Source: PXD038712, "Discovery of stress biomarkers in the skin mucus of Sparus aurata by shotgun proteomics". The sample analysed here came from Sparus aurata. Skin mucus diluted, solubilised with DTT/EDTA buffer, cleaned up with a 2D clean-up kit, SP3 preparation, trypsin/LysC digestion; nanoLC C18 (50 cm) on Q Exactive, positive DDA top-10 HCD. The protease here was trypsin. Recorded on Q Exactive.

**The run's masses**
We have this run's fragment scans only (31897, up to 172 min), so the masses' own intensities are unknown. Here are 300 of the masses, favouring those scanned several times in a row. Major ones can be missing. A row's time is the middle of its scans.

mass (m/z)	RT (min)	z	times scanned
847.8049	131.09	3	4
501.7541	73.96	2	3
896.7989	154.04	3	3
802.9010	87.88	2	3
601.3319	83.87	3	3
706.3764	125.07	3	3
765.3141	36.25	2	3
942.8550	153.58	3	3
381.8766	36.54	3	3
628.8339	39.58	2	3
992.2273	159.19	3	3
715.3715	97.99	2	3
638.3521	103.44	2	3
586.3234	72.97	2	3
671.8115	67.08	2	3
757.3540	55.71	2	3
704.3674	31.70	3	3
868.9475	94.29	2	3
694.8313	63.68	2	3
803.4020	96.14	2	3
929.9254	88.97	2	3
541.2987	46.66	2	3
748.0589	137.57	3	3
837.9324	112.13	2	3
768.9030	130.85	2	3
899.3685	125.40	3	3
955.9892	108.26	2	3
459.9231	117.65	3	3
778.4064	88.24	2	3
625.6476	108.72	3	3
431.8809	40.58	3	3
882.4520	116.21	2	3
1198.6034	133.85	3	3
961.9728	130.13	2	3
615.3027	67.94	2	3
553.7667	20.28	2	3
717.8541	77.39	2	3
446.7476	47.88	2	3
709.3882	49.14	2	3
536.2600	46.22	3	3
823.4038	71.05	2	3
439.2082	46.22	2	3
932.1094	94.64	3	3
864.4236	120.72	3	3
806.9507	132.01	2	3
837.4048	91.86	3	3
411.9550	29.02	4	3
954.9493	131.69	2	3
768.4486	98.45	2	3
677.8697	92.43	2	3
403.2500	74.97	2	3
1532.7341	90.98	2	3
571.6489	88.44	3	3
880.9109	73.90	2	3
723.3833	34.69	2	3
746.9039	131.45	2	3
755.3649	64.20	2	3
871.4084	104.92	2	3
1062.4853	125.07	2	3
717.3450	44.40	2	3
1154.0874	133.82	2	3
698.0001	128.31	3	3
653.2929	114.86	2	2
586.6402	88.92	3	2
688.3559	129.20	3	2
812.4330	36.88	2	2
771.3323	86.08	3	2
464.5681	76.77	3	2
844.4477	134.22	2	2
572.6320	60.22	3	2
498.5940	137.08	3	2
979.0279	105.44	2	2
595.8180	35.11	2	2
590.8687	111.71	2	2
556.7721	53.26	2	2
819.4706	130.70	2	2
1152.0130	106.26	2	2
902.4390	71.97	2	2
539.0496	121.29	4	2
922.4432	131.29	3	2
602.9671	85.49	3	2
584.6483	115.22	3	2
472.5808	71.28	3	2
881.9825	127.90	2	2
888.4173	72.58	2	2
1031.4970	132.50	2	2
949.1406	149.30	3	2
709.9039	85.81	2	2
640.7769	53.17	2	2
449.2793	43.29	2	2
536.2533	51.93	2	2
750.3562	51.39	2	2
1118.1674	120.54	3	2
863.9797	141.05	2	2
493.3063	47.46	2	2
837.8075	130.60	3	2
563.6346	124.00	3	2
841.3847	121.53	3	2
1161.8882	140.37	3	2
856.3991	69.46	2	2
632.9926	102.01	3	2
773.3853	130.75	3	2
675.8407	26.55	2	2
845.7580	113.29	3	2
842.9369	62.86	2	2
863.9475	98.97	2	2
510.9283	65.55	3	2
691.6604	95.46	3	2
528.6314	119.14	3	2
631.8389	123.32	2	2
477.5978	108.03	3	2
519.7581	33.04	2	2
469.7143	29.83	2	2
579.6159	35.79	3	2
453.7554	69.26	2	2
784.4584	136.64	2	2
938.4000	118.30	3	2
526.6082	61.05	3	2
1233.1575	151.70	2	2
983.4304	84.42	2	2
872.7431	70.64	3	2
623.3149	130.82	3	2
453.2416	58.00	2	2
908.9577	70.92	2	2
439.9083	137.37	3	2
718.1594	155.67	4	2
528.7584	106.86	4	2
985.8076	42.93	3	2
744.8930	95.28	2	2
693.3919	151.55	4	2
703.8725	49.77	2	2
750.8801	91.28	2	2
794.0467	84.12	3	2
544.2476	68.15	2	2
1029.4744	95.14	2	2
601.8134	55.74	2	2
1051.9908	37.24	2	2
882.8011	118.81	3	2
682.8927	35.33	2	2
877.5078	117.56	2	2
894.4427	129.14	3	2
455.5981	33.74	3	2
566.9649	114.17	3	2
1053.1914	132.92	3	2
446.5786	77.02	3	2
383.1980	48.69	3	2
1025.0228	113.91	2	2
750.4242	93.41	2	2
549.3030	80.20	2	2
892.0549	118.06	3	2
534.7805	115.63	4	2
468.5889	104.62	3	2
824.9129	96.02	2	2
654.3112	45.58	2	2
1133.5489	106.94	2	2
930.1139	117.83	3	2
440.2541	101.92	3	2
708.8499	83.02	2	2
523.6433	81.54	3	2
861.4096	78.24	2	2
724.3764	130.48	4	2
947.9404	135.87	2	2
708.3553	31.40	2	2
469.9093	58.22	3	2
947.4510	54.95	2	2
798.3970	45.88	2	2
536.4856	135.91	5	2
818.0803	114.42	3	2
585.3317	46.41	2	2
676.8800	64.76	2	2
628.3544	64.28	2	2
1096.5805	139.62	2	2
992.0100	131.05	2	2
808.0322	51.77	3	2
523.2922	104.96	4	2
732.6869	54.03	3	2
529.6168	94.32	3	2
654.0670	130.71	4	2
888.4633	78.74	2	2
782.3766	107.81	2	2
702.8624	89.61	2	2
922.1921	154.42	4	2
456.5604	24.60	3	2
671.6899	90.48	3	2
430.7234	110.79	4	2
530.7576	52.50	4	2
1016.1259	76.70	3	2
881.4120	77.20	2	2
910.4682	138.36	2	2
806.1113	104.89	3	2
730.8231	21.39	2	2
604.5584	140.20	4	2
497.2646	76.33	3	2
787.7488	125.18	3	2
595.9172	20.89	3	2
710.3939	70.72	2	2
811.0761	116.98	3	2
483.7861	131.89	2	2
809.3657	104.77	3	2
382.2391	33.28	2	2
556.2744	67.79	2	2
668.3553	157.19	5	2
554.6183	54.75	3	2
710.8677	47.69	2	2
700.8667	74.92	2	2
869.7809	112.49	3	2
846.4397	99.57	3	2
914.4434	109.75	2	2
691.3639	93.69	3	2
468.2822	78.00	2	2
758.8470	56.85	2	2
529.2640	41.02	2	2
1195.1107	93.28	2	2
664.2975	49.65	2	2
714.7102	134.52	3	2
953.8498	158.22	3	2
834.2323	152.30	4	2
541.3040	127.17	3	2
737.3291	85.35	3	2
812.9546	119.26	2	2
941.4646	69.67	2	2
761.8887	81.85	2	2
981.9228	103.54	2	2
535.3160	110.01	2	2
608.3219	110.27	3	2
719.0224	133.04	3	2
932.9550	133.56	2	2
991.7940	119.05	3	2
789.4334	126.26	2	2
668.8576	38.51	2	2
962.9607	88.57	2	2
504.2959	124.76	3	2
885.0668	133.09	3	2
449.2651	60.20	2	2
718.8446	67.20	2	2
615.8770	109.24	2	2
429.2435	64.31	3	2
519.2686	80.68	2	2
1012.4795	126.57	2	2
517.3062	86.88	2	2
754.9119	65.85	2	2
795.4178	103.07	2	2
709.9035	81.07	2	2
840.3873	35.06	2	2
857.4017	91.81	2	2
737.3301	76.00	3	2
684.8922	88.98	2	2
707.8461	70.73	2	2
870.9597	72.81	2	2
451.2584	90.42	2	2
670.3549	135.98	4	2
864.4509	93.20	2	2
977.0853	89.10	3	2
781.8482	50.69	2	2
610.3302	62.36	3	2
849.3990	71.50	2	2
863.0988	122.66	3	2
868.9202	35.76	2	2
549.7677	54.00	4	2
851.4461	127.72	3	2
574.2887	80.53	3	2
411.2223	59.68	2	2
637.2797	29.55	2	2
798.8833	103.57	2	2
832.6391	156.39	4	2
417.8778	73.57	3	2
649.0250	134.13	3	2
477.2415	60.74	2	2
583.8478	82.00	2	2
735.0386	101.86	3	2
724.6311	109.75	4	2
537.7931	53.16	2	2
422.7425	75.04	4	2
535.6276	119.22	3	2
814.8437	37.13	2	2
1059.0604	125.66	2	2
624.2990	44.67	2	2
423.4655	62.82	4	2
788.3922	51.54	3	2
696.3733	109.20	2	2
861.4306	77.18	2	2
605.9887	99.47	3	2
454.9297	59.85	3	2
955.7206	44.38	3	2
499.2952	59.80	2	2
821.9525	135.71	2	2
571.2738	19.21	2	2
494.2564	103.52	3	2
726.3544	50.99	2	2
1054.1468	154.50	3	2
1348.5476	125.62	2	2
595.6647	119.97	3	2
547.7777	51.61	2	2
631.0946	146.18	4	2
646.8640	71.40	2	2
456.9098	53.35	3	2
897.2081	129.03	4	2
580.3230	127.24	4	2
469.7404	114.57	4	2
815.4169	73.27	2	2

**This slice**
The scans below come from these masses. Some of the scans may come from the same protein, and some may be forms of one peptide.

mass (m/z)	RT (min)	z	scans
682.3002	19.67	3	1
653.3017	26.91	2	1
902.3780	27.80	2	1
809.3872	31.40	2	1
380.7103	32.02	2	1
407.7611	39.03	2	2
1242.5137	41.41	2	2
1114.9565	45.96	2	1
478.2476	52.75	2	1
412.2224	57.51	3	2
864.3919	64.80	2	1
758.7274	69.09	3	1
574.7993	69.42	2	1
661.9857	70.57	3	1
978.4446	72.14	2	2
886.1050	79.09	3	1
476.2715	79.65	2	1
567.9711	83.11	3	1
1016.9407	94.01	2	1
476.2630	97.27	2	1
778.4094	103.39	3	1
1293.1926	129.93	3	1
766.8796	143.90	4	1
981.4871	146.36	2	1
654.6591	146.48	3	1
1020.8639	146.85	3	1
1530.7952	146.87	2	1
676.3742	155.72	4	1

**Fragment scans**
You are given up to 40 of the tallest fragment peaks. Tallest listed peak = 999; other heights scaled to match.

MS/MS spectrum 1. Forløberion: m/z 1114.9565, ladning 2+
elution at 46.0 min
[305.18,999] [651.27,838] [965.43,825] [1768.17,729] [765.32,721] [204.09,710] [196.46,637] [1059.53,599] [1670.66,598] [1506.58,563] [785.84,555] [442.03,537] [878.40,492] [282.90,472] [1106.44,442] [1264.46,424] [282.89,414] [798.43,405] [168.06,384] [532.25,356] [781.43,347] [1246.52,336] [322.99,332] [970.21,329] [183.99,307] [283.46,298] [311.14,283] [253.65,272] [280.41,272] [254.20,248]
Marked peaks: y3 = 305.18 | y6 = 651.27 | y7 = 765.32 | y8 = 878.40 | y9 = 965.43 | y13 = 1506.58 | b11 = 1264.46 | precursor-NH3 2+ = 1106.44
Potential peptides:
- AAGSC[Carbamidomethyl]LYDEC[Carbamidomethyl]HSLNGC[Carbamidomethyl]ETGK - 0.90
From: Mono-ADP ribosylhydrolase 2 (macrod2, A0A671YPJ0)

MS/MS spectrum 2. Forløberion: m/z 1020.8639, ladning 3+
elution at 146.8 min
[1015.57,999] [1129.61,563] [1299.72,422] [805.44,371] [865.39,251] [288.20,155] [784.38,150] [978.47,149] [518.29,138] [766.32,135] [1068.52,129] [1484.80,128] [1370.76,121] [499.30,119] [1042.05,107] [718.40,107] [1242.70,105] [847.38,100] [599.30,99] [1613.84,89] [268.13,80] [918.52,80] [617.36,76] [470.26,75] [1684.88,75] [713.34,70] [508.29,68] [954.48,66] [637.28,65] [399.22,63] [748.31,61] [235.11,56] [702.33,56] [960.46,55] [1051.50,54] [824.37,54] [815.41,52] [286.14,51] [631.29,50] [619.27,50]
Marked peaks: y2 = 288.20 | y4 = 518.29 | y5 = 617.36 | y6 = 718.40 | y7 = 805.44 | y8 = 918.52 | y9 = 1015.57 | y9 2+ = 508.29 | y10 = 1129.61 | y11 = 1242.70 | y12 = 1299.72 | y13 = 1370.76 | y14 = 1484.80 | y15 = 1613.84 | y16 = 1684.88 | y20 2+ = 1042.05 | b2 = 235.11 | b6 = 637.28 | b7 = 766.32 | b8 = 865.39 | b9 = 978.47 | b6-H2O = 619.27 | b7-H2O = 748.31 | b8-H2O = 847.38 | b9-H2O = 960.46 | PST-H2O internal = 268.13 | PST internal = 286.14 | IPST internal = 399.22 | PSTLA internal = 470.26 | PSTLAE internal = 599.30
Potential peptides:
- AYSDSLEVIPSTLAENAGLNPISTVTELR - 0.99
From: T-complex protein 1 subunit delta (CCT4, A0A671TEU4)

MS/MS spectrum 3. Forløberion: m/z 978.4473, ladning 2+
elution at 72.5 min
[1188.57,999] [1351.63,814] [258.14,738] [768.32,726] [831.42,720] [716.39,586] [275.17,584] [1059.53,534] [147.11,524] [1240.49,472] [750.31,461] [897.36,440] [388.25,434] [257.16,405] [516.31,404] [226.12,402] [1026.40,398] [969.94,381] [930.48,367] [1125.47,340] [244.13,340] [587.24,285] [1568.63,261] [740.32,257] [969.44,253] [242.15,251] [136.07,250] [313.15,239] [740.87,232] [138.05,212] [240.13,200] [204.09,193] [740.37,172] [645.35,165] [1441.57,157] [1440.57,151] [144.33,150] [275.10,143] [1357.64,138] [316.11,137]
Marked peaks: y1 = 147.11 | y2 = 275.17 | y3 = 388.25 | y4 = 516.31 | y5 = 645.35 | y6 = 716.39 | y7 = 831.42 | y8 = 930.48 | y9 = 1059.53 | y10 = 1188.57 | y11 = 1351.63 | y12 2+ = 740.37 | b2 = 275.10 | b6 = 768.32 | b7 = 897.36 | b8 = 1026.40 | b9 = 1125.47 | b10 = 1240.49 | b12 = 1440.57 | b13 = 1568.63 | y2-H2O = 257.16 | y2-NH3 = 258.14 | b5-H2O = 587.24 | b6-H2O = 750.31 | a6 = 740.32 | precursor-H2O 2+ = 969.44 | precursor-NH3 2+ = 969.94 | QL internal = 242.15 | DK internal = 244.13 | DAE internal = 316.11 | immonium Y = 136.07 | y12 2+ iso1 = 740.87 | b12 iso1 = 1441.57
Potential peptides:
- [Gln->pyro-Glu]-QYSDKYEEVDAEQLQK - 0.99
From: Zgc:136872 (LOC115565930, A0A671WMB8)

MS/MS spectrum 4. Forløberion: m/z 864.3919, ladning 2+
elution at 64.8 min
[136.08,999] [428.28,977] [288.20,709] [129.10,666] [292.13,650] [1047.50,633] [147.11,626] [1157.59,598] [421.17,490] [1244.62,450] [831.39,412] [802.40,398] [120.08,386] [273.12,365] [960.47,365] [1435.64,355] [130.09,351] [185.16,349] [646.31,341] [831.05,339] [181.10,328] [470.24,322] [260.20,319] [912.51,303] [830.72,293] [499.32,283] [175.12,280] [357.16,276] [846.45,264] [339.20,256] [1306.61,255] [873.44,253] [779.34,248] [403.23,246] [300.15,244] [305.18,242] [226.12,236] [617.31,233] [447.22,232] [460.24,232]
Marked peaks: none
Potential peptides: none found

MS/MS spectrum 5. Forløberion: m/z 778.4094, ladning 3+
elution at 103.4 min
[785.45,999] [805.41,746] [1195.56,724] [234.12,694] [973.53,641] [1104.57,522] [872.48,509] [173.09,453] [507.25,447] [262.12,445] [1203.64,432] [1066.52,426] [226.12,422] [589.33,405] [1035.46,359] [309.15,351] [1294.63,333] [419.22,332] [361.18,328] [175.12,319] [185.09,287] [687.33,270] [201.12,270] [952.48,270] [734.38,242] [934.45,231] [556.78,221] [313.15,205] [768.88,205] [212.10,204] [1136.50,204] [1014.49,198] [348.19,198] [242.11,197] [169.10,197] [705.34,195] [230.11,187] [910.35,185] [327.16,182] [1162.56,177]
Marked peaks: y4 = 419.22 | y6 = 589.33 | y8 = 785.45 | y9 = 872.48 | y10 = 973.53 | y11 = 1104.57 | y12 = 1203.64 | b2 = 173.09 | b8 = 705.34 | b3-H2O = 242.11 | b4-H2O = 313.15 | b8-H2O = 687.33 | ASA-H2O internal = 212.10 | ASA internal = 230.11 | PQT-H2O internal = 309.15 | PQT internal = 327.16
Potential peptides:
- TASASSSLPQTVVMTSPVGLSQGK - 0.90
From: Activating transcription factor 1 (atf1, A0A671Y1I8)

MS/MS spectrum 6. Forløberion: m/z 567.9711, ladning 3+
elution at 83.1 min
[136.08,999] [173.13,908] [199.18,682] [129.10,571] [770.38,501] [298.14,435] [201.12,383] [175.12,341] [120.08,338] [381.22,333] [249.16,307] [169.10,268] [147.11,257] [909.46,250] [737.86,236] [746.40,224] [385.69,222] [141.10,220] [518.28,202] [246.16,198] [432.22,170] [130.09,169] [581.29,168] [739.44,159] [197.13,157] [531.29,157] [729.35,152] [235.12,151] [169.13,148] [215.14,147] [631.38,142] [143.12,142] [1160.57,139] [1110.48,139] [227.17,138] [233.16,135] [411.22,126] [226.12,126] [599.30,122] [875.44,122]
Marked peaks: none
Potential peptides: not identified

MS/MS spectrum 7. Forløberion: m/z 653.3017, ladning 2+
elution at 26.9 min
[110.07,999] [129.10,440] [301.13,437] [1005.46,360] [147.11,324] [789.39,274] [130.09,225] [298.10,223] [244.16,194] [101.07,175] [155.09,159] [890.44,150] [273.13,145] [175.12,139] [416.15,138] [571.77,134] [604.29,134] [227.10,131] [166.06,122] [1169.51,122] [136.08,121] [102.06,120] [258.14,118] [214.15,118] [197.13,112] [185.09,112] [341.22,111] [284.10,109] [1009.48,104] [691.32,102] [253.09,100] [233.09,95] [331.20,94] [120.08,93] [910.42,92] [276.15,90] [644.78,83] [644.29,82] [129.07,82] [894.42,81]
Marked peaks: y1 = 175.12 | y7 = 789.39 | y8 = 890.44 | y9 = 1005.46 | y10 2+ = 571.77 | b2 = 301.13 | b3 = 416.15 | a2 = 273.13 | precursor-H2O 2+ = 644.29 | precursor-NH3 2+ = 644.78 | PE internal = 227.10 | HD internal = 253.09 | VAS internal = 258.14 | immonium E = 102.06 | immonium H = 110.07 | immonium Y = 136.08
Potential peptides:
- YHDTPEMVASR - 0.90
From: Deoxycytidylate deaminase (DCTD, A0A671VYS1)

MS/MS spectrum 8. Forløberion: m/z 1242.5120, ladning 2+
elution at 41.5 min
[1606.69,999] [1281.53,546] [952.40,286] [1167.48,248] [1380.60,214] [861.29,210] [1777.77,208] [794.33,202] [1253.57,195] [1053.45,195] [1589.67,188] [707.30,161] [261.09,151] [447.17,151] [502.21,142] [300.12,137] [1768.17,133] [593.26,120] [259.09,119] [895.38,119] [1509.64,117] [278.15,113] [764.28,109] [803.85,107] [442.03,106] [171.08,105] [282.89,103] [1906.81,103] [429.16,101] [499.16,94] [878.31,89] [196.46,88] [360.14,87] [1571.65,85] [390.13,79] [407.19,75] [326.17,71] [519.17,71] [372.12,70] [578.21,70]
Marked peaks: y2 = 278.15 | y3 = 407.19 | y5 = 593.26 | y6 = 707.30 | y7 = 794.33 | y8 = 895.38 | y9 = 952.40 | y10 = 1053.45 | y11 = 1167.48 | y12 = 1281.53 | y13 = 1380.60 | y14 = 1509.64 | y15 = 1606.69 | y15 2+ = 803.85 | y17 = 1777.77 | y18 = 1906.81 | b4 = 447.17 | b5 = 578.21 | b7 = 764.28 | b8 = 878.31 | y15-NH3 = 1589.67 | b2-H2O = 171.08 | b3-H2O = 300.12 | b4-H2O = 429.16 | b8-NH3 = 861.29 | EE internal = 259.09 | EM internal = 261.09 | PEV internal = 326.17 | TEE internal = 360.14 | EEM-H2O internal = 372.12 | EEM internal = 390.13 | EEME internal = 519.17
Potential peptides:
- STEEMEGNPEVNNTGTSNGEEMK - 0.99
From: Mono-ADP ribosylhydrolase 2 (macrod2, A0A671YPJ0)

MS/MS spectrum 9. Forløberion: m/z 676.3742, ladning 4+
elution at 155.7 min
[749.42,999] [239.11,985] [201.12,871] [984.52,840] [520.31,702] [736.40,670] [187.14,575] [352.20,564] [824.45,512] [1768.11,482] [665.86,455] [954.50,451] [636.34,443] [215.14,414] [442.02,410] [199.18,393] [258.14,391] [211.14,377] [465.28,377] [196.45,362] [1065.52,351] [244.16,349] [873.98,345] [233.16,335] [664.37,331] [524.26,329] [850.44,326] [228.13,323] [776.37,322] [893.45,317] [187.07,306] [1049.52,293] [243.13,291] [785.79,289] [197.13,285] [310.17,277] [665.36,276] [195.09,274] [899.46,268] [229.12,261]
Marked peaks: none
Potential peptides: no confident match

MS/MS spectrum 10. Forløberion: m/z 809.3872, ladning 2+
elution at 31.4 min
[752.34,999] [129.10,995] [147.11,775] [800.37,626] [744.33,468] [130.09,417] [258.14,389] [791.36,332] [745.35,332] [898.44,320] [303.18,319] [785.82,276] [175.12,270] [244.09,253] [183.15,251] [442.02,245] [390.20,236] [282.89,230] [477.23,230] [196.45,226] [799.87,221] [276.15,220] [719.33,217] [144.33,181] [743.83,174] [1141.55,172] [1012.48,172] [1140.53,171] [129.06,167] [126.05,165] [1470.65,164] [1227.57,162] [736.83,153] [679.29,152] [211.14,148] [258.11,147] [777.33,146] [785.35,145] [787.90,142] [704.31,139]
Marked peaks: y1 = 147.11 | y2 = 276.15 | y3 = 390.20 | y4 = 477.23 | y6 = 719.33 | y12 2+ = 752.34 | b2 = 211.14 | b7 = 898.44 | b8 = 1012.48 | b9 = 1140.53 | b10 = 1227.57 | b12 = 1470.65 | y1-H2O = 129.10 | y1-NH3 = 130.09 | y2-H2O = 258.14 | y12-NH3 2+ = 743.83 | a2 = 183.15 | precursor-H2O 2+ = 799.87 | precursor-NH3 2+ = 800.37 | NE internal = 244.09 | PTWRED internal = 785.35 | y12-NH3 2+ iso1 = 744.33
Potential peptides:
- IPTWREDNQSNEK as its M+1 isotope - 0.99
From: Mono-ADP ribosylhydrolase 2 (macrod2, A0A671YPJ0)

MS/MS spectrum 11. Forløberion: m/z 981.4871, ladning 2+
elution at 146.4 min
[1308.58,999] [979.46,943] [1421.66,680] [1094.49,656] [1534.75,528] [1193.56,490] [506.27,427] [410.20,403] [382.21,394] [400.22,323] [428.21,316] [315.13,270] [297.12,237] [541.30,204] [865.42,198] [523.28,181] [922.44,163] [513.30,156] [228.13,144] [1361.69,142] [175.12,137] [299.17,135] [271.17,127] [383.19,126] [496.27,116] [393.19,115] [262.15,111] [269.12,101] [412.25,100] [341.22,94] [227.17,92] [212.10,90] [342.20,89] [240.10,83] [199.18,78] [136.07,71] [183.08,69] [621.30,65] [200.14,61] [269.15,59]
Marked peaks: y1 = 175.12 | y2 = 262.15 | y3 = 393.19 | y4 = 506.27 | y5 = 621.30 | y7 = 865.42 | y8 = 922.44 | y9 = 979.46 | y10 = 1094.49 | y11 = 1193.56 | y12 = 1308.58 | y13 = 1421.66 | y14 = 1534.75 | b4 = 315.13 | b5 = 428.21 | b6 = 541.30 | b2-H2O = 183.08 | b3-H2O = 240.10 | b4-H2O = 297.12 | b5-H2O = 410.20 | b6-H2O = 523.28 | a5 = 400.22 | a6 = 513.30 | IL-CO internal = 199.18 | GGP internal = 212.10 | IL internal = 227.17 | GGI internal = 228.13 | AGGI internal = 299.17 | GGIL internal = 341.22 | LLD internal = 342.20
Potential peptides:
- EAGGILLDVDGGPFDLMSR - 0.99
From: Inositol-1-monophosphatase (LOC115570187, A0A671WGG2)

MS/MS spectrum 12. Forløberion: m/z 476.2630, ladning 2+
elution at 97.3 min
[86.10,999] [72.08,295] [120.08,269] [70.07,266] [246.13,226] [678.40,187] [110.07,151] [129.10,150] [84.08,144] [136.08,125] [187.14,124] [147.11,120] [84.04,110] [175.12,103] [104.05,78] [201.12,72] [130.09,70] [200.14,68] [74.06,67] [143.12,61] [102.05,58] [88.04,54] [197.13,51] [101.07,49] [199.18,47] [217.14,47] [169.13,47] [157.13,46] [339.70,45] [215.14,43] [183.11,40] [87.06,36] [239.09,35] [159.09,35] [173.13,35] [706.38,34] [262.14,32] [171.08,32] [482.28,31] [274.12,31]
Marked peaks: none
Potential peptides: no confident match

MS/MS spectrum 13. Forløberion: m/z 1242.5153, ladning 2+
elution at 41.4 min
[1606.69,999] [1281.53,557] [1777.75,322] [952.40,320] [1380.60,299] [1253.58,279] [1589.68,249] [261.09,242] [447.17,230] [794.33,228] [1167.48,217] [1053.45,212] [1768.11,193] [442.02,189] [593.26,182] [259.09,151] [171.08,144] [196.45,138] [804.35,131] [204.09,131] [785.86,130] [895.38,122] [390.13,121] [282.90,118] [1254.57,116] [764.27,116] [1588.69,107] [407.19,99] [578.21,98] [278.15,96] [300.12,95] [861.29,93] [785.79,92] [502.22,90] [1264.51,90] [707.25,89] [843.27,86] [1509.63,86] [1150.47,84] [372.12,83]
The same precursor as scan 8 and at about the same time. Recurring here: that scan's y8, y9, y10, y11, y12, y13, y14 and y15.
Marked peaks: y2 = 278.15 | y3 = 407.19 | y5 = 593.26 | y7 = 794.33 | y8 = 895.38 | y9 = 952.40 | y10 = 1053.45 | y11 = 1167.48 | y12 = 1281.53 | y13 = 1380.60 | y14 = 1509.63 | y15 = 1606.69 | b4 = 447.17 | b5 = 578.21 | b6 = 707.25 | b7 = 764.27 | y11-NH3 = 1150.47 | y12-NH3 = 1264.51 | y15-H2O = 1588.69 | y15-NH3 = 1589.68 | b2-H2O = 171.08 | b3-H2O = 300.12 | b8-NH3 = 861.29 | EE internal = 259.09 | EM internal = 261.09 | EEM-H2O internal = 372.12 | EEM internal = 390.13
Potential peptides:
- STEEMEGNPEVNNTGTSNGEEMK - 0.99
From: Mono-ADP ribosylhydrolase 2 (macrod2, A0A671YPJ0)

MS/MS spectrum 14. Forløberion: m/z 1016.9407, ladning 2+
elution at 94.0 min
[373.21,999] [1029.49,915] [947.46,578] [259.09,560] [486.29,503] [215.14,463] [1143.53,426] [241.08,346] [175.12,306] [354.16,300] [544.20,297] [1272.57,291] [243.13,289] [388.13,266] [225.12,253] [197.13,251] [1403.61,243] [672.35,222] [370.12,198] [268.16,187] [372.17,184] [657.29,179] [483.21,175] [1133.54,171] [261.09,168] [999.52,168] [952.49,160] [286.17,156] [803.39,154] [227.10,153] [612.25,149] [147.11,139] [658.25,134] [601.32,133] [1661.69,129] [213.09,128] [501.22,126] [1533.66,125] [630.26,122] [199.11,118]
Marked peaks: y1 = 147.11 | y3 = 373.21 | y4 = 486.29 | y5 = 601.32 | y6 = 672.35 | y7 = 803.39 | y9 = 1029.49 | y10 = 1143.53 | y11 = 1272.57 | y12 = 1403.61 | y14 = 1661.69 | b2 = 243.13 | b3 = 372.17 | b4 = 501.22 | b5 = 630.26 | b2-H2O = 225.12 | b3-H2O = 354.16 | b4-H2O = 483.21 | b5-H2O = 612.25 | a2 = 215.14 | PE-CO internal = 199.11 | PE internal = 227.10 | EE-H2O internal = 241.08 | EE internal = 259.09 | EM internal = 261.09 | EEE-H2O internal = 370.12 | EEE internal = 388.13 | PEMAD internal = 544.20 | PEMADL internal = 657.29
Potential peptides:
- ELEEEMENPEMADLPEK - 0.99
From: Metastasis associated 1 (MTA1, A0A671Z0G3)

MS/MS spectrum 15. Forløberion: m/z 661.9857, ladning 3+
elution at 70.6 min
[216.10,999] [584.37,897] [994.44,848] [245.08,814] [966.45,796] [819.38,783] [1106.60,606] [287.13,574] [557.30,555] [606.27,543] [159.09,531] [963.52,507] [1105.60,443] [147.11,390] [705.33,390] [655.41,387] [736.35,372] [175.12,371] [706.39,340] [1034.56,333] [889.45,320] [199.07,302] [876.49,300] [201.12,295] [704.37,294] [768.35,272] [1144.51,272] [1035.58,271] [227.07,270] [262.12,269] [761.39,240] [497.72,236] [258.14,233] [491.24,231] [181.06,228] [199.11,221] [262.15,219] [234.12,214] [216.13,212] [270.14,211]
Marked peaks: y1 = 175.12 | y2 = 262.15 | y6 = 768.35 | y8 = 994.44 | y8 2+ = 497.72 | b5 = 557.30 | b6 = 704.37 | b7 = 761.39 | b8 = 889.45 | GQT internal = 287.13
Potential peptides:
- RTEAVFGQTPEDVYESR - 0.99
From: THUMP domain containing 3 (THUMPD3, A0A671U1V2)

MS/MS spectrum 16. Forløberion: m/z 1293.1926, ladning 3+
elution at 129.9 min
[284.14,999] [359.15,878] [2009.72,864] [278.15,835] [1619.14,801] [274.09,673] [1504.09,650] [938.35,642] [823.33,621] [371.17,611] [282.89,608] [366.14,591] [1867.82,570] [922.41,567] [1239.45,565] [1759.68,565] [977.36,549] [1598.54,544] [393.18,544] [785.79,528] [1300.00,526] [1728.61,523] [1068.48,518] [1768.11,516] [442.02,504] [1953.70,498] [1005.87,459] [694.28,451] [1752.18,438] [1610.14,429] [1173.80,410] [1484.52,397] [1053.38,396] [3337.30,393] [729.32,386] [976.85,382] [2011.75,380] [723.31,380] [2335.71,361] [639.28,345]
Marked peaks: y2 = 278.15 | y3 = 393.18 | y5 = 694.28 | y6 = 823.33 | y7 = 938.35 | y8 = 1053.38 | y9 = 1239.45 | y12 = 1598.54 | y16 2+ = 976.85 | y17 = 2009.72 | y31 2+ = 1759.68 | b4 = 359.15 | b7 = 729.32 | b18 = 1867.82 | b11-H2O = 1068.48 | PW internal = 284.14 | PWS internal = 371.17 | y16 2+ iso1 = 977.36
Potential peptides:
- TAADPWSAASQGHPQAYQGPGAEDDEWDDEWDDMK as its M+1 isotope - 0.85
From: Sorting nexin (SNX9, A0A671Y6U7)

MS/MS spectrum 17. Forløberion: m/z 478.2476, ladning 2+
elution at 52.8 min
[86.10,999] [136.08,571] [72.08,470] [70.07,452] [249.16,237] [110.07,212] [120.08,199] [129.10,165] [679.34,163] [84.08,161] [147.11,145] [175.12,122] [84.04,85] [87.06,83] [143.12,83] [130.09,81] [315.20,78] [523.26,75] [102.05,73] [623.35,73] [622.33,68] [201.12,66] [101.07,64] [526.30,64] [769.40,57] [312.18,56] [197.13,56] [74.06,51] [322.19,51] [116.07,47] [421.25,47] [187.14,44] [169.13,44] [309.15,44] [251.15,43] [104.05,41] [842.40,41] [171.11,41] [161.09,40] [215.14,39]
Marked peaks: y1 = 147.11 | y6 = 622.33 | y7 = 679.34 | y8 = 842.40 | y1-H2O = 129.10 | y1-NH3 = 130.09 | a2 = 249.16 | immonium V = 72.08 | immonium K-NH3 = 84.08 | immonium L/I = 86.10 | immonium F = 120.08 | immonium Y = 136.08
Potential peptides:
- LYGGGDFVK - 0.99
From: ATP synthase-coupling factor 6, mitochondrial (ATP5J, A0A2D1CM77)

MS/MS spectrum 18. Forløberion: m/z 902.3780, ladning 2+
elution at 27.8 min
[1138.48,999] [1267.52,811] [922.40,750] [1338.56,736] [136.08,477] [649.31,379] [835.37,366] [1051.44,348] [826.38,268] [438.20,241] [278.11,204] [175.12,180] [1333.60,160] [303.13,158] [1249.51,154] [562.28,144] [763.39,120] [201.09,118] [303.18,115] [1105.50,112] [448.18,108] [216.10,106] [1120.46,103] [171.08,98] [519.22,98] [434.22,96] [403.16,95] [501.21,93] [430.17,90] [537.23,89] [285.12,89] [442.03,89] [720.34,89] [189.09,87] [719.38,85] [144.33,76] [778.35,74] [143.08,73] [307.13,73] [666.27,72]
Marked peaks: y1 = 175.12 | y2 = 303.18 | y3 = 434.22 | y5 = 562.28 | y6 = 649.31 | y7 = 778.35 | y8 = 835.37 | y9 = 922.40 | y10 = 1051.44 | y11 = 1138.48 | y12 = 1267.52 | y13 = 1338.56 | b2 = 189.09 | b4 = 303.13 | b6 = 537.23 | b7 = 666.27 | y11-H2O = 1120.46 | y12-H2O = 1249.51 | b2-H2O = 171.08 | b4-H2O = 285.12 | b5-H2O = 448.18 | b6-H2O = 519.22 | AE internal = 201.09 | TGG internal = 216.10 | GGY internal = 278.11 | immonium Y = 136.08
Potential peptides:
- STGGYAESESGESGAMQR - 0.99
From: Sorting nexin (SNX9, A0A671Y6U7)

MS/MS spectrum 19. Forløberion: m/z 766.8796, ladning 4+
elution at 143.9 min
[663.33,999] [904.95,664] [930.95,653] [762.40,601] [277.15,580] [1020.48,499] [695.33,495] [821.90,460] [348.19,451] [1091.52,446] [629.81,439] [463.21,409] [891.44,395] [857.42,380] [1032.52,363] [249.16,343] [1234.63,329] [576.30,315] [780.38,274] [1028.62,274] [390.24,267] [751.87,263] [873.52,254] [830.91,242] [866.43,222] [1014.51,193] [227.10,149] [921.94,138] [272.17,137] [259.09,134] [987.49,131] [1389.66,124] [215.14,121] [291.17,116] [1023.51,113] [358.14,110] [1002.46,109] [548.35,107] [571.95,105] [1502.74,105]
Marked peaks: y3 = 291.17 | y4 = 348.19 | y5 = 463.21 | y6 = 576.30 | y7 = 663.33 | y8 = 762.40 | y9 = 891.44 | y10 = 1020.48 | y11 = 1091.52 | b9 = 1032.52 | b11 2+ = 629.81 | b12 = 1389.66 | b12 2+ = 695.33 | b13 = 1502.74 | b13 2+ = 751.87 | b14 2+ = 780.38 | b15 2+ = 830.91 | b16 2+ = 866.43 | b17 2+ = 930.95 | b18 2+ = 987.49 | y10-H2O = 1002.46 | b9-H2O = 1014.51 | b15-H2O 2+ = 821.90 | b16-H2O 2+ = 857.42 | b17-H2O 2+ = 921.94 | PE internal = 227.10 | EE internal = 259.09 | PEM internal = 358.14
Potential peptides:
- PIAHIDHFTPEMLGTAELAEEVSLDGSGK - 0.99
From: T-complex protein 1 subunit delta (CCT4, A0A671TEU4)

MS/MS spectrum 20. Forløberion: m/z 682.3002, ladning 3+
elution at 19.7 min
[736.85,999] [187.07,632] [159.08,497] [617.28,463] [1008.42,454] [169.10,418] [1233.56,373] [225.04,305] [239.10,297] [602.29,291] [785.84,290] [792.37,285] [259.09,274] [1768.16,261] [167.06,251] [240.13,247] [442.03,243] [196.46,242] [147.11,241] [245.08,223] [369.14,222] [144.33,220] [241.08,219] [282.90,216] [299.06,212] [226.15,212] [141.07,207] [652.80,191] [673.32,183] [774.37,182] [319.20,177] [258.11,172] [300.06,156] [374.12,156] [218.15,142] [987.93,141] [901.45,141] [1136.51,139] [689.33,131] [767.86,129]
Marked peaks: y1 = 147.11 | y2 = 218.15 | y3 = 319.20 | y9 = 1008.42 | y10 = 1136.51 | y11 = 1233.56 | y11 2+ = 617.28 | y12 2+ = 652.80 | y14 2+ = 736.85 | b2 = 187.07 | y15-NH3 2+ = 792.37 | a2 = 159.08 | PA internal = 169.10 | PK internal = 226.15 | PAA internal = 240.13 | EE-H2O internal = 241.08 | DE internal = 245.08 | EQ internal = 258.11 | EE internal = 259.09 | DEE internal = 374.12
Potential peptides:
- ADEEQPAAPKTEDDNDTAK - 0.99
From: Mono-ADP ribosylhydrolase 2 (macrod2, A0A671YPJ0)

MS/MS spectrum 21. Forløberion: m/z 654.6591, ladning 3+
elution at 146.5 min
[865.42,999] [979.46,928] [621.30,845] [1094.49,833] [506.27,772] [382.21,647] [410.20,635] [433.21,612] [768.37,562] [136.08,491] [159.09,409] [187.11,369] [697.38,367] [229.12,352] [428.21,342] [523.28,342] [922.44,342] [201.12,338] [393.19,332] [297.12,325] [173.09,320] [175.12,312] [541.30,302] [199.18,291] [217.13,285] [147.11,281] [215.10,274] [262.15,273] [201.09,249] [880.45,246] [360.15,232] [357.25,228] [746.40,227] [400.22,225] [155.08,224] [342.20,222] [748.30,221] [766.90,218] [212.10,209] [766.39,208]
Same neutral mass as scan 11, in a different charge state and at about the same time. The peaks in common include that scan's y2, y3, y4, y5, y7, y8, y9 and y10.
Marked peaks: y1 = 175.12 | y2 = 262.15 | y3 = 393.19 | y4 = 506.27 | y5 = 621.30 | y6 = 768.37 | y7 = 865.42 | y7 2+ = 433.21 | y8 = 922.44 | y9 = 979.46 | y10 = 1094.49 | b2 = 201.09 | b5 = 428.21 | b6 = 541.30 | b4-H2O = 297.12 | b5-H2O = 410.20 | b6-H2O = 523.28 | a2 = 173.09 | a5 = 400.22 | GP internal = 155.08 | DV-CO internal = 187.11 | LD-CO internal = 201.12 | GGP internal = 212.10 | DV internal = 215.10 | LD internal = 229.12 | LLD internal = 342.20 | PFD internal = 360.15
Potential peptides:
- EAGGILLDVDGGPFDLMSR - 0.99
From: Inositol-1-monophosphatase (LOC115570187, A0A671WGG2)

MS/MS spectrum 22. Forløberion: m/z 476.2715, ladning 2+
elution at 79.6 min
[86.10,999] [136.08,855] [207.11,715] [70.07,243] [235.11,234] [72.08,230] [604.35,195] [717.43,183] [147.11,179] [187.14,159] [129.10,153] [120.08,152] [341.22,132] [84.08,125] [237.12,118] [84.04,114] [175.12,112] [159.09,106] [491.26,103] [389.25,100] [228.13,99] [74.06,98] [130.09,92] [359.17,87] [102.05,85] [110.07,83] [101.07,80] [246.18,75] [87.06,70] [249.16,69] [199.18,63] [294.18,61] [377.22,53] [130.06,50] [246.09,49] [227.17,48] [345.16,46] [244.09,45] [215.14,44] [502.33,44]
Marked peaks: y1 = 147.11 | y2 = 246.18 | y3 = 377.22 | y4 = 491.26 | y5 = 604.35 | y6 = 717.43 | b2 = 235.11 | y1-H2O = 129.10 | y1-NH3 = 130.09 | a2 = 207.11 | IL-CO internal = 199.18 | IL internal = 227.17 | LN internal = 228.13 | NM internal = 246.09 | ILN internal = 341.22 | NMV internal = 345.16 | LNM internal = 359.17 | immonium V = 72.08 | immonium K-NH3 = 84.08 | immonium L/I = 86.10 | immonium N = 87.06 | immonium Y = 136.08
Potential peptides:
- AYILNMVK - 0.99
From: T-complex protein 1 subunit delta (CCT4, A0A671TEU4)

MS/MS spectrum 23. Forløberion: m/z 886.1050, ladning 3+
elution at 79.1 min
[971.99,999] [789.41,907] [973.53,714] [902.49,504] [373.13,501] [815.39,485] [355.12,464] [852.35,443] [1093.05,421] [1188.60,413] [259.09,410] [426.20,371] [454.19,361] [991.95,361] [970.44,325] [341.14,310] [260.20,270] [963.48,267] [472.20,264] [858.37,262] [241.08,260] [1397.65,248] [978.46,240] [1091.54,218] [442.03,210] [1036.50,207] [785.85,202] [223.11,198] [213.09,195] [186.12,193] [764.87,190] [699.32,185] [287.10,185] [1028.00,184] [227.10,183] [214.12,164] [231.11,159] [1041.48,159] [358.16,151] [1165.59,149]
Marked peaks: y2 = 260.20 | y7 = 789.41 | y8 = 902.49 | y9 = 973.53 | y18 2+ = 971.99 | y19 2+ = 1036.50 | y20 2+ = 1093.05 | b2 = 259.09 | b3 = 373.13 | b4 = 472.20 | b14 2+ = 785.85 | y18-NH3 2+ = 963.48 | y19-NH3 2+ = 1028.00 | b2-H2O = 241.08 | b3-H2O = 355.12 | b4-H2O = 454.19 | NV-CO internal = 186.12 | NV internal = 214.12 | EP internal = 227.10
Potential peptides:
- EENVLEPSGDKEENIAIGQNTEIK - 0.90
From: Trafficking protein particle complex subunit 12 (TRAPPC12, A0A671VWS3)

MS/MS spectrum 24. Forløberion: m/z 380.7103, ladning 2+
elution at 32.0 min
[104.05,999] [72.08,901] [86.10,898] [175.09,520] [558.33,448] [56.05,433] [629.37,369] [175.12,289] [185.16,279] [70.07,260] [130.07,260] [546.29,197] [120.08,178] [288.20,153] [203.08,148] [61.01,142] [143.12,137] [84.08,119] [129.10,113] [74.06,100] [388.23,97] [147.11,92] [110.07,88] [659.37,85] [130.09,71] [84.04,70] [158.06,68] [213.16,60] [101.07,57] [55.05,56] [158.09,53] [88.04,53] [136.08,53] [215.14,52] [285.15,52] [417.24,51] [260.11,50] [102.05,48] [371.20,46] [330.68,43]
Marked peaks: y1 = 175.12 | y3 = 388.23 | y5 = 558.33 | y6 = 629.37 | b2 = 203.08 | b3 = 260.11 | y1-NH3 = 158.09 | y3-NH3 = 371.20 | a2 = 175.09 | GIN internal = 285.15 | immonium V = 72.08 | immonium L/I = 86.10 | immonium M = 104.05
Potential peptides:
- MAGINVR - 0.99
From: T-complex protein 1 subunit delta (CCT4, A0A671TEU4)

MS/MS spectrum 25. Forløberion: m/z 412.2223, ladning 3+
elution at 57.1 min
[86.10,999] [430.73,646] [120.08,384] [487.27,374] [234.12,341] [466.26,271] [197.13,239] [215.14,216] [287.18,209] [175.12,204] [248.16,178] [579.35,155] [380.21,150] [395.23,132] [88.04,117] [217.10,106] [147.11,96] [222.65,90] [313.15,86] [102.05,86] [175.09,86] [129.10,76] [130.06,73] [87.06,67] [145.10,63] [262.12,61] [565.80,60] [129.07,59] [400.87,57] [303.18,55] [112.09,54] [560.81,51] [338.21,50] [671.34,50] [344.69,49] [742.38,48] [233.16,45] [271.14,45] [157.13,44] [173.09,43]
Marked peaks: y6 2+ = 380.21 | y7 2+ = 430.73 | y8 2+ = 487.27 | y9 2+ = 560.81 | b2 = 262.12 | y6-NH3 = 742.38 | a1 = 87.06 | a2 = 234.12 | LT-H2O internal = 197.13 | LT internal = 215.14 | immonium L/I = 86.10 | immonium D = 88.04 | immonium R-NH3 = 112.09 | immonium F = 120.08
Potential peptides:
- NFLTKDIMRP - 0.35
From: Sulfotransferase (LOC115596269, A0A671YQA9), if the peptide is right

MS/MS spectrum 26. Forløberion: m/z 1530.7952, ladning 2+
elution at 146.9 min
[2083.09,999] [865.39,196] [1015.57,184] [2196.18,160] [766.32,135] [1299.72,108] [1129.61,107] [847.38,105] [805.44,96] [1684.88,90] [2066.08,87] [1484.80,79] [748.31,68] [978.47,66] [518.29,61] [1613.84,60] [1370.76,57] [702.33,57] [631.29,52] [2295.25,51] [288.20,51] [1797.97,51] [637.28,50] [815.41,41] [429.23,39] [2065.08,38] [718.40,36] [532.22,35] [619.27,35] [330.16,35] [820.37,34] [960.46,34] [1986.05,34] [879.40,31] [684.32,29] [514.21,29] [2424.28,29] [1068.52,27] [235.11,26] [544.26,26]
The same neutral mass as scan 2, at another charge and at about the same time. The peaks in common include scan 2's y7, y9, y10, y12, y13, y14, y15 and y16.
Marked peaks: y2 = 288.20 | y4 = 518.29 | y6 = 718.40 | y7 = 805.44 | y9 = 1015.57 | y10 = 1129.61 | y12 = 1299.72 | y13 = 1370.76 | y14 = 1484.80 | y15 = 1613.84 | y16 = 1684.88 | y17 = 1797.97 | y19 = 1986.05 | y20 = 2083.09 | y21 = 2196.18 | y22 = 2295.25 | y23 = 2424.28 | b2 = 235.11 | b6 = 637.28 | b7 = 766.32 | b8 = 865.39 | b9 = 978.47 | y20-H2O = 2065.08 | y20-NH3 = 2066.08 | b6-H2O = 619.27 | b7-H2O = 748.31 | b8-H2O = 847.38 | b9-H2O = 960.46 | SLE internal = 330.16 | SLEV internal = 429.23
Potential peptides:
- AYSDSLEVIPSTLAENAGLNPISTVTELR - 0.99
From: T-complex protein 1 subunit delta (CCT4, A0A671TEU4)

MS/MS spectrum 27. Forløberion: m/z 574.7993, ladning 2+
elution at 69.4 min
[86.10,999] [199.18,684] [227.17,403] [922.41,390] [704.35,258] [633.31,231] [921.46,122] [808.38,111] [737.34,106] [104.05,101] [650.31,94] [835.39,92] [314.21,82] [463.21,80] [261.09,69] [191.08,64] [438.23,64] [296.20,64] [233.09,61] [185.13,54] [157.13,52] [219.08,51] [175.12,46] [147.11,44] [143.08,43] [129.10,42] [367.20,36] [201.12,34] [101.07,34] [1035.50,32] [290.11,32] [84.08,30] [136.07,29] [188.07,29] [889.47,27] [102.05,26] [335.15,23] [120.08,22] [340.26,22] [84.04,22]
Marked peaks: y1 = 175.12 | y2 = 335.15 | y3 = 463.21 | y5 = 633.31 | y6 = 704.35 | y7 = 835.39 | y8 = 922.41 | y9 = 1035.50 | b2 = 227.17 | b3 = 314.21 | b3-H2O = 296.20 | a2 = 199.18 | SM-CO internal = 191.08 | LS internal = 201.12 | SM internal = 219.08 | SMA internal = 290.11 | immonium Q-NH3 = 84.04 | immonium L/I = 86.10 | immonium Q = 101.07 | immonium M = 104.05
Potential peptides:
- LLSMAGIQC[Carbamidomethyl]R - 0.99
From: Deoxycytidylate deaminase (DCTD, A0A671VYS1)
Probable co-eluting peptide: LLLASPDAGYK (2+), giving y1 = 147.11 | b3 = 340.26 | y3 = 367.20 | y4 = 438.23 | y6 = 650.31 | y7 = 737.34 | y8 = 808.38 | y9 = 921.46

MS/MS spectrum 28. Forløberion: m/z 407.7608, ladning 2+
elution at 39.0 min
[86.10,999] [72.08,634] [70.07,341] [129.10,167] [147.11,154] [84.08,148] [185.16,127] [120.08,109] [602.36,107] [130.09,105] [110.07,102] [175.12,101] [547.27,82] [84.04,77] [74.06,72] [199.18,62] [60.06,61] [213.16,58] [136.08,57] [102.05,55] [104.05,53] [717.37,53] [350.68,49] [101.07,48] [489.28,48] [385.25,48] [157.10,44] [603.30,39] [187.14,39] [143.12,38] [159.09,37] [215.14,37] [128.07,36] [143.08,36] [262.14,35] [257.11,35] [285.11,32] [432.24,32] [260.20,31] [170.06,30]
Marked peaks: y1 = 175.12 | y4 = 489.28 | y5 = 602.36 | b2 = 213.16 | a2 = 185.16 | LT-CO internal = 187.14 | LT internal = 215.14 | immonium V = 72.08 | immonium T = 74.06 | immonium L/I = 86.10
Potential peptides:
- VLLTNVR - 0.50
From: Bifunctional coenzyme A synthase (COASY, A0A671YIP6), if the peptide is right

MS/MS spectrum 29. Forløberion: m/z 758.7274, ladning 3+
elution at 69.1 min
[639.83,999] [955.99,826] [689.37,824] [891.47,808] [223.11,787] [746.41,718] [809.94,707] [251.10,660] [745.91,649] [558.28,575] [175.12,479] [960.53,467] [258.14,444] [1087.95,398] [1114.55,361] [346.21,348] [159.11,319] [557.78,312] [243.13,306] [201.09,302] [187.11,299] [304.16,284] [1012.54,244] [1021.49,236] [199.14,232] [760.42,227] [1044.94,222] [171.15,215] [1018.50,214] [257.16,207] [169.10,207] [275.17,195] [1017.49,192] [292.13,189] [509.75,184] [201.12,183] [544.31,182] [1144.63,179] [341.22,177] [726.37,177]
Marked peaks: y1 = 175.12 | y11 2+ = 639.83 | y12 2+ = 689.37 | y13 2+ = 745.91 | y14 2+ = 809.94 | y15 2+ = 891.47 | y16 2+ = 955.99 | y17 2+ = 1012.54 | b2 = 251.10 | a2 = 223.11 | IE internal = 243.13 | YQ internal = 292.13 | QIV internal = 341.22 | y13 2+ iso1 = 746.41
Potential peptides:
- SYIEYQIVPSTTNRPVNHR - 0.90
From: Sorting nexin (SNX9, A0A671Y6U7)

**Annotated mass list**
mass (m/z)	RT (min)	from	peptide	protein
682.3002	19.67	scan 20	ADEEQPAAPKTEDDNDTAK	macrod2
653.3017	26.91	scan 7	YHDTPEMVASR	DCTD
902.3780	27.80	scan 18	STGGYAESESGESGAMQR	SNX9
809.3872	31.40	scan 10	IPTWREDNQSNEK as its M+1 isotope	macrod2
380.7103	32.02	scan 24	MAGINVR	CCT4
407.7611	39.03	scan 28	VLLTNVR (uncertain)	COASY, if the peptide is right
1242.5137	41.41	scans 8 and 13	STEEMEGNPEVNNTGTSNGEEMK	macrod2
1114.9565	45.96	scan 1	AAGSC[Carbamidomethyl]LYDEC[Carbamidomethyl]HSLNGC[Carbamidomethyl]ETGK	macrod2
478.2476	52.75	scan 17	LYGGGDFVK	ATP5J
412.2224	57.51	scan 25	NFLTKDIMRP (only a guess)	Sulfotransferase (A0A671YQA9), if the peptide is right
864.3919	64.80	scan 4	unknown	-
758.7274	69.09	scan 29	SYIEYQIVPSTTNRPVNHR	SNX9
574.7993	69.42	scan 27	LLSMAGIQC[Carbamidomethyl]R	DCTD
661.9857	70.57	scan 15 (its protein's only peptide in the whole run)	RTEAVFGQTPEDVYESR	THUMPD3 (rests on one peptide)
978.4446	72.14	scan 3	[Gln->pyro-Glu]-QYSDKYEEVDAEQLQK	Zgc:136872 (A0A671WMB8)
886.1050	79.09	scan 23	EENVLEPSGDKEENIAIGQNTEIK	TRAPPC12
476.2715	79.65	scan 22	AYILNMVK	CCT4
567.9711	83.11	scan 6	unknown	-
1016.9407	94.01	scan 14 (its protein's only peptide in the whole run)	ELEEEMENPEMADLPEK	MTA1 (rests on one peptide)
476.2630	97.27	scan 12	unknown	-
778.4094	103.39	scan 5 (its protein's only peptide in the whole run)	TASASSSLPQTVVMTSPVGLSQGK	atf1 (rests on one peptide)
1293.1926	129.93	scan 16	TAADPWSAASQGHPQAYQGPGAEDDEWDDEWDDMK as its M+1 isotope	SNX9
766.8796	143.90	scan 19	PIAHIDHFTPEMLGTAELAEEVSLDGSGK	CCT4
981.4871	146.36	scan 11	EAGGILLDVDGGPFDLMSR	Inositol-1-monophosphatase (A0A671WGG2)
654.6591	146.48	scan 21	EAGGILLDVDGGPFDLMSR	Inositol-1-monophosphatase (A0A671WGG2)
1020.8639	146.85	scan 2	AYSDSLEVIPSTLAENAGLNPISTVTELR	CCT4
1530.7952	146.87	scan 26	AYSDSLEVIPSTLAENAGLNPISTVTELR	CCT4
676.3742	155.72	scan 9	unknown	-

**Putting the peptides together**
- Scans 1, 8, 10, 13 and 20: 4 peptides of Mono-ADP ribosylhydrolase 2 (macrod2, A0A671YPJ0). These scans cover residues 38-50, 102-121 and 359-400 of its 427 residues.
- Scans 2, 19, 22, 24 and 26: 4 peptides of T-complex protein 1 subunit delta (CCT4, A0A671TEU4). These scans cover residues 283-290, 346-374, 455-483 and 492-498 of its 541 residues.
- Scans 7 and 27: 2 peptides of Deoxycytidylate deaminase (DCTD, A0A671VYS1). These scans cover residues 143-153 and 155-164 of its 191 residues.
- Scans 16, 18 and 29: 3 peptides of Sorting nexin (SNX9, A0A671Y6U7). These scans cover residues 163-215 and 290-308 of its 617 residues.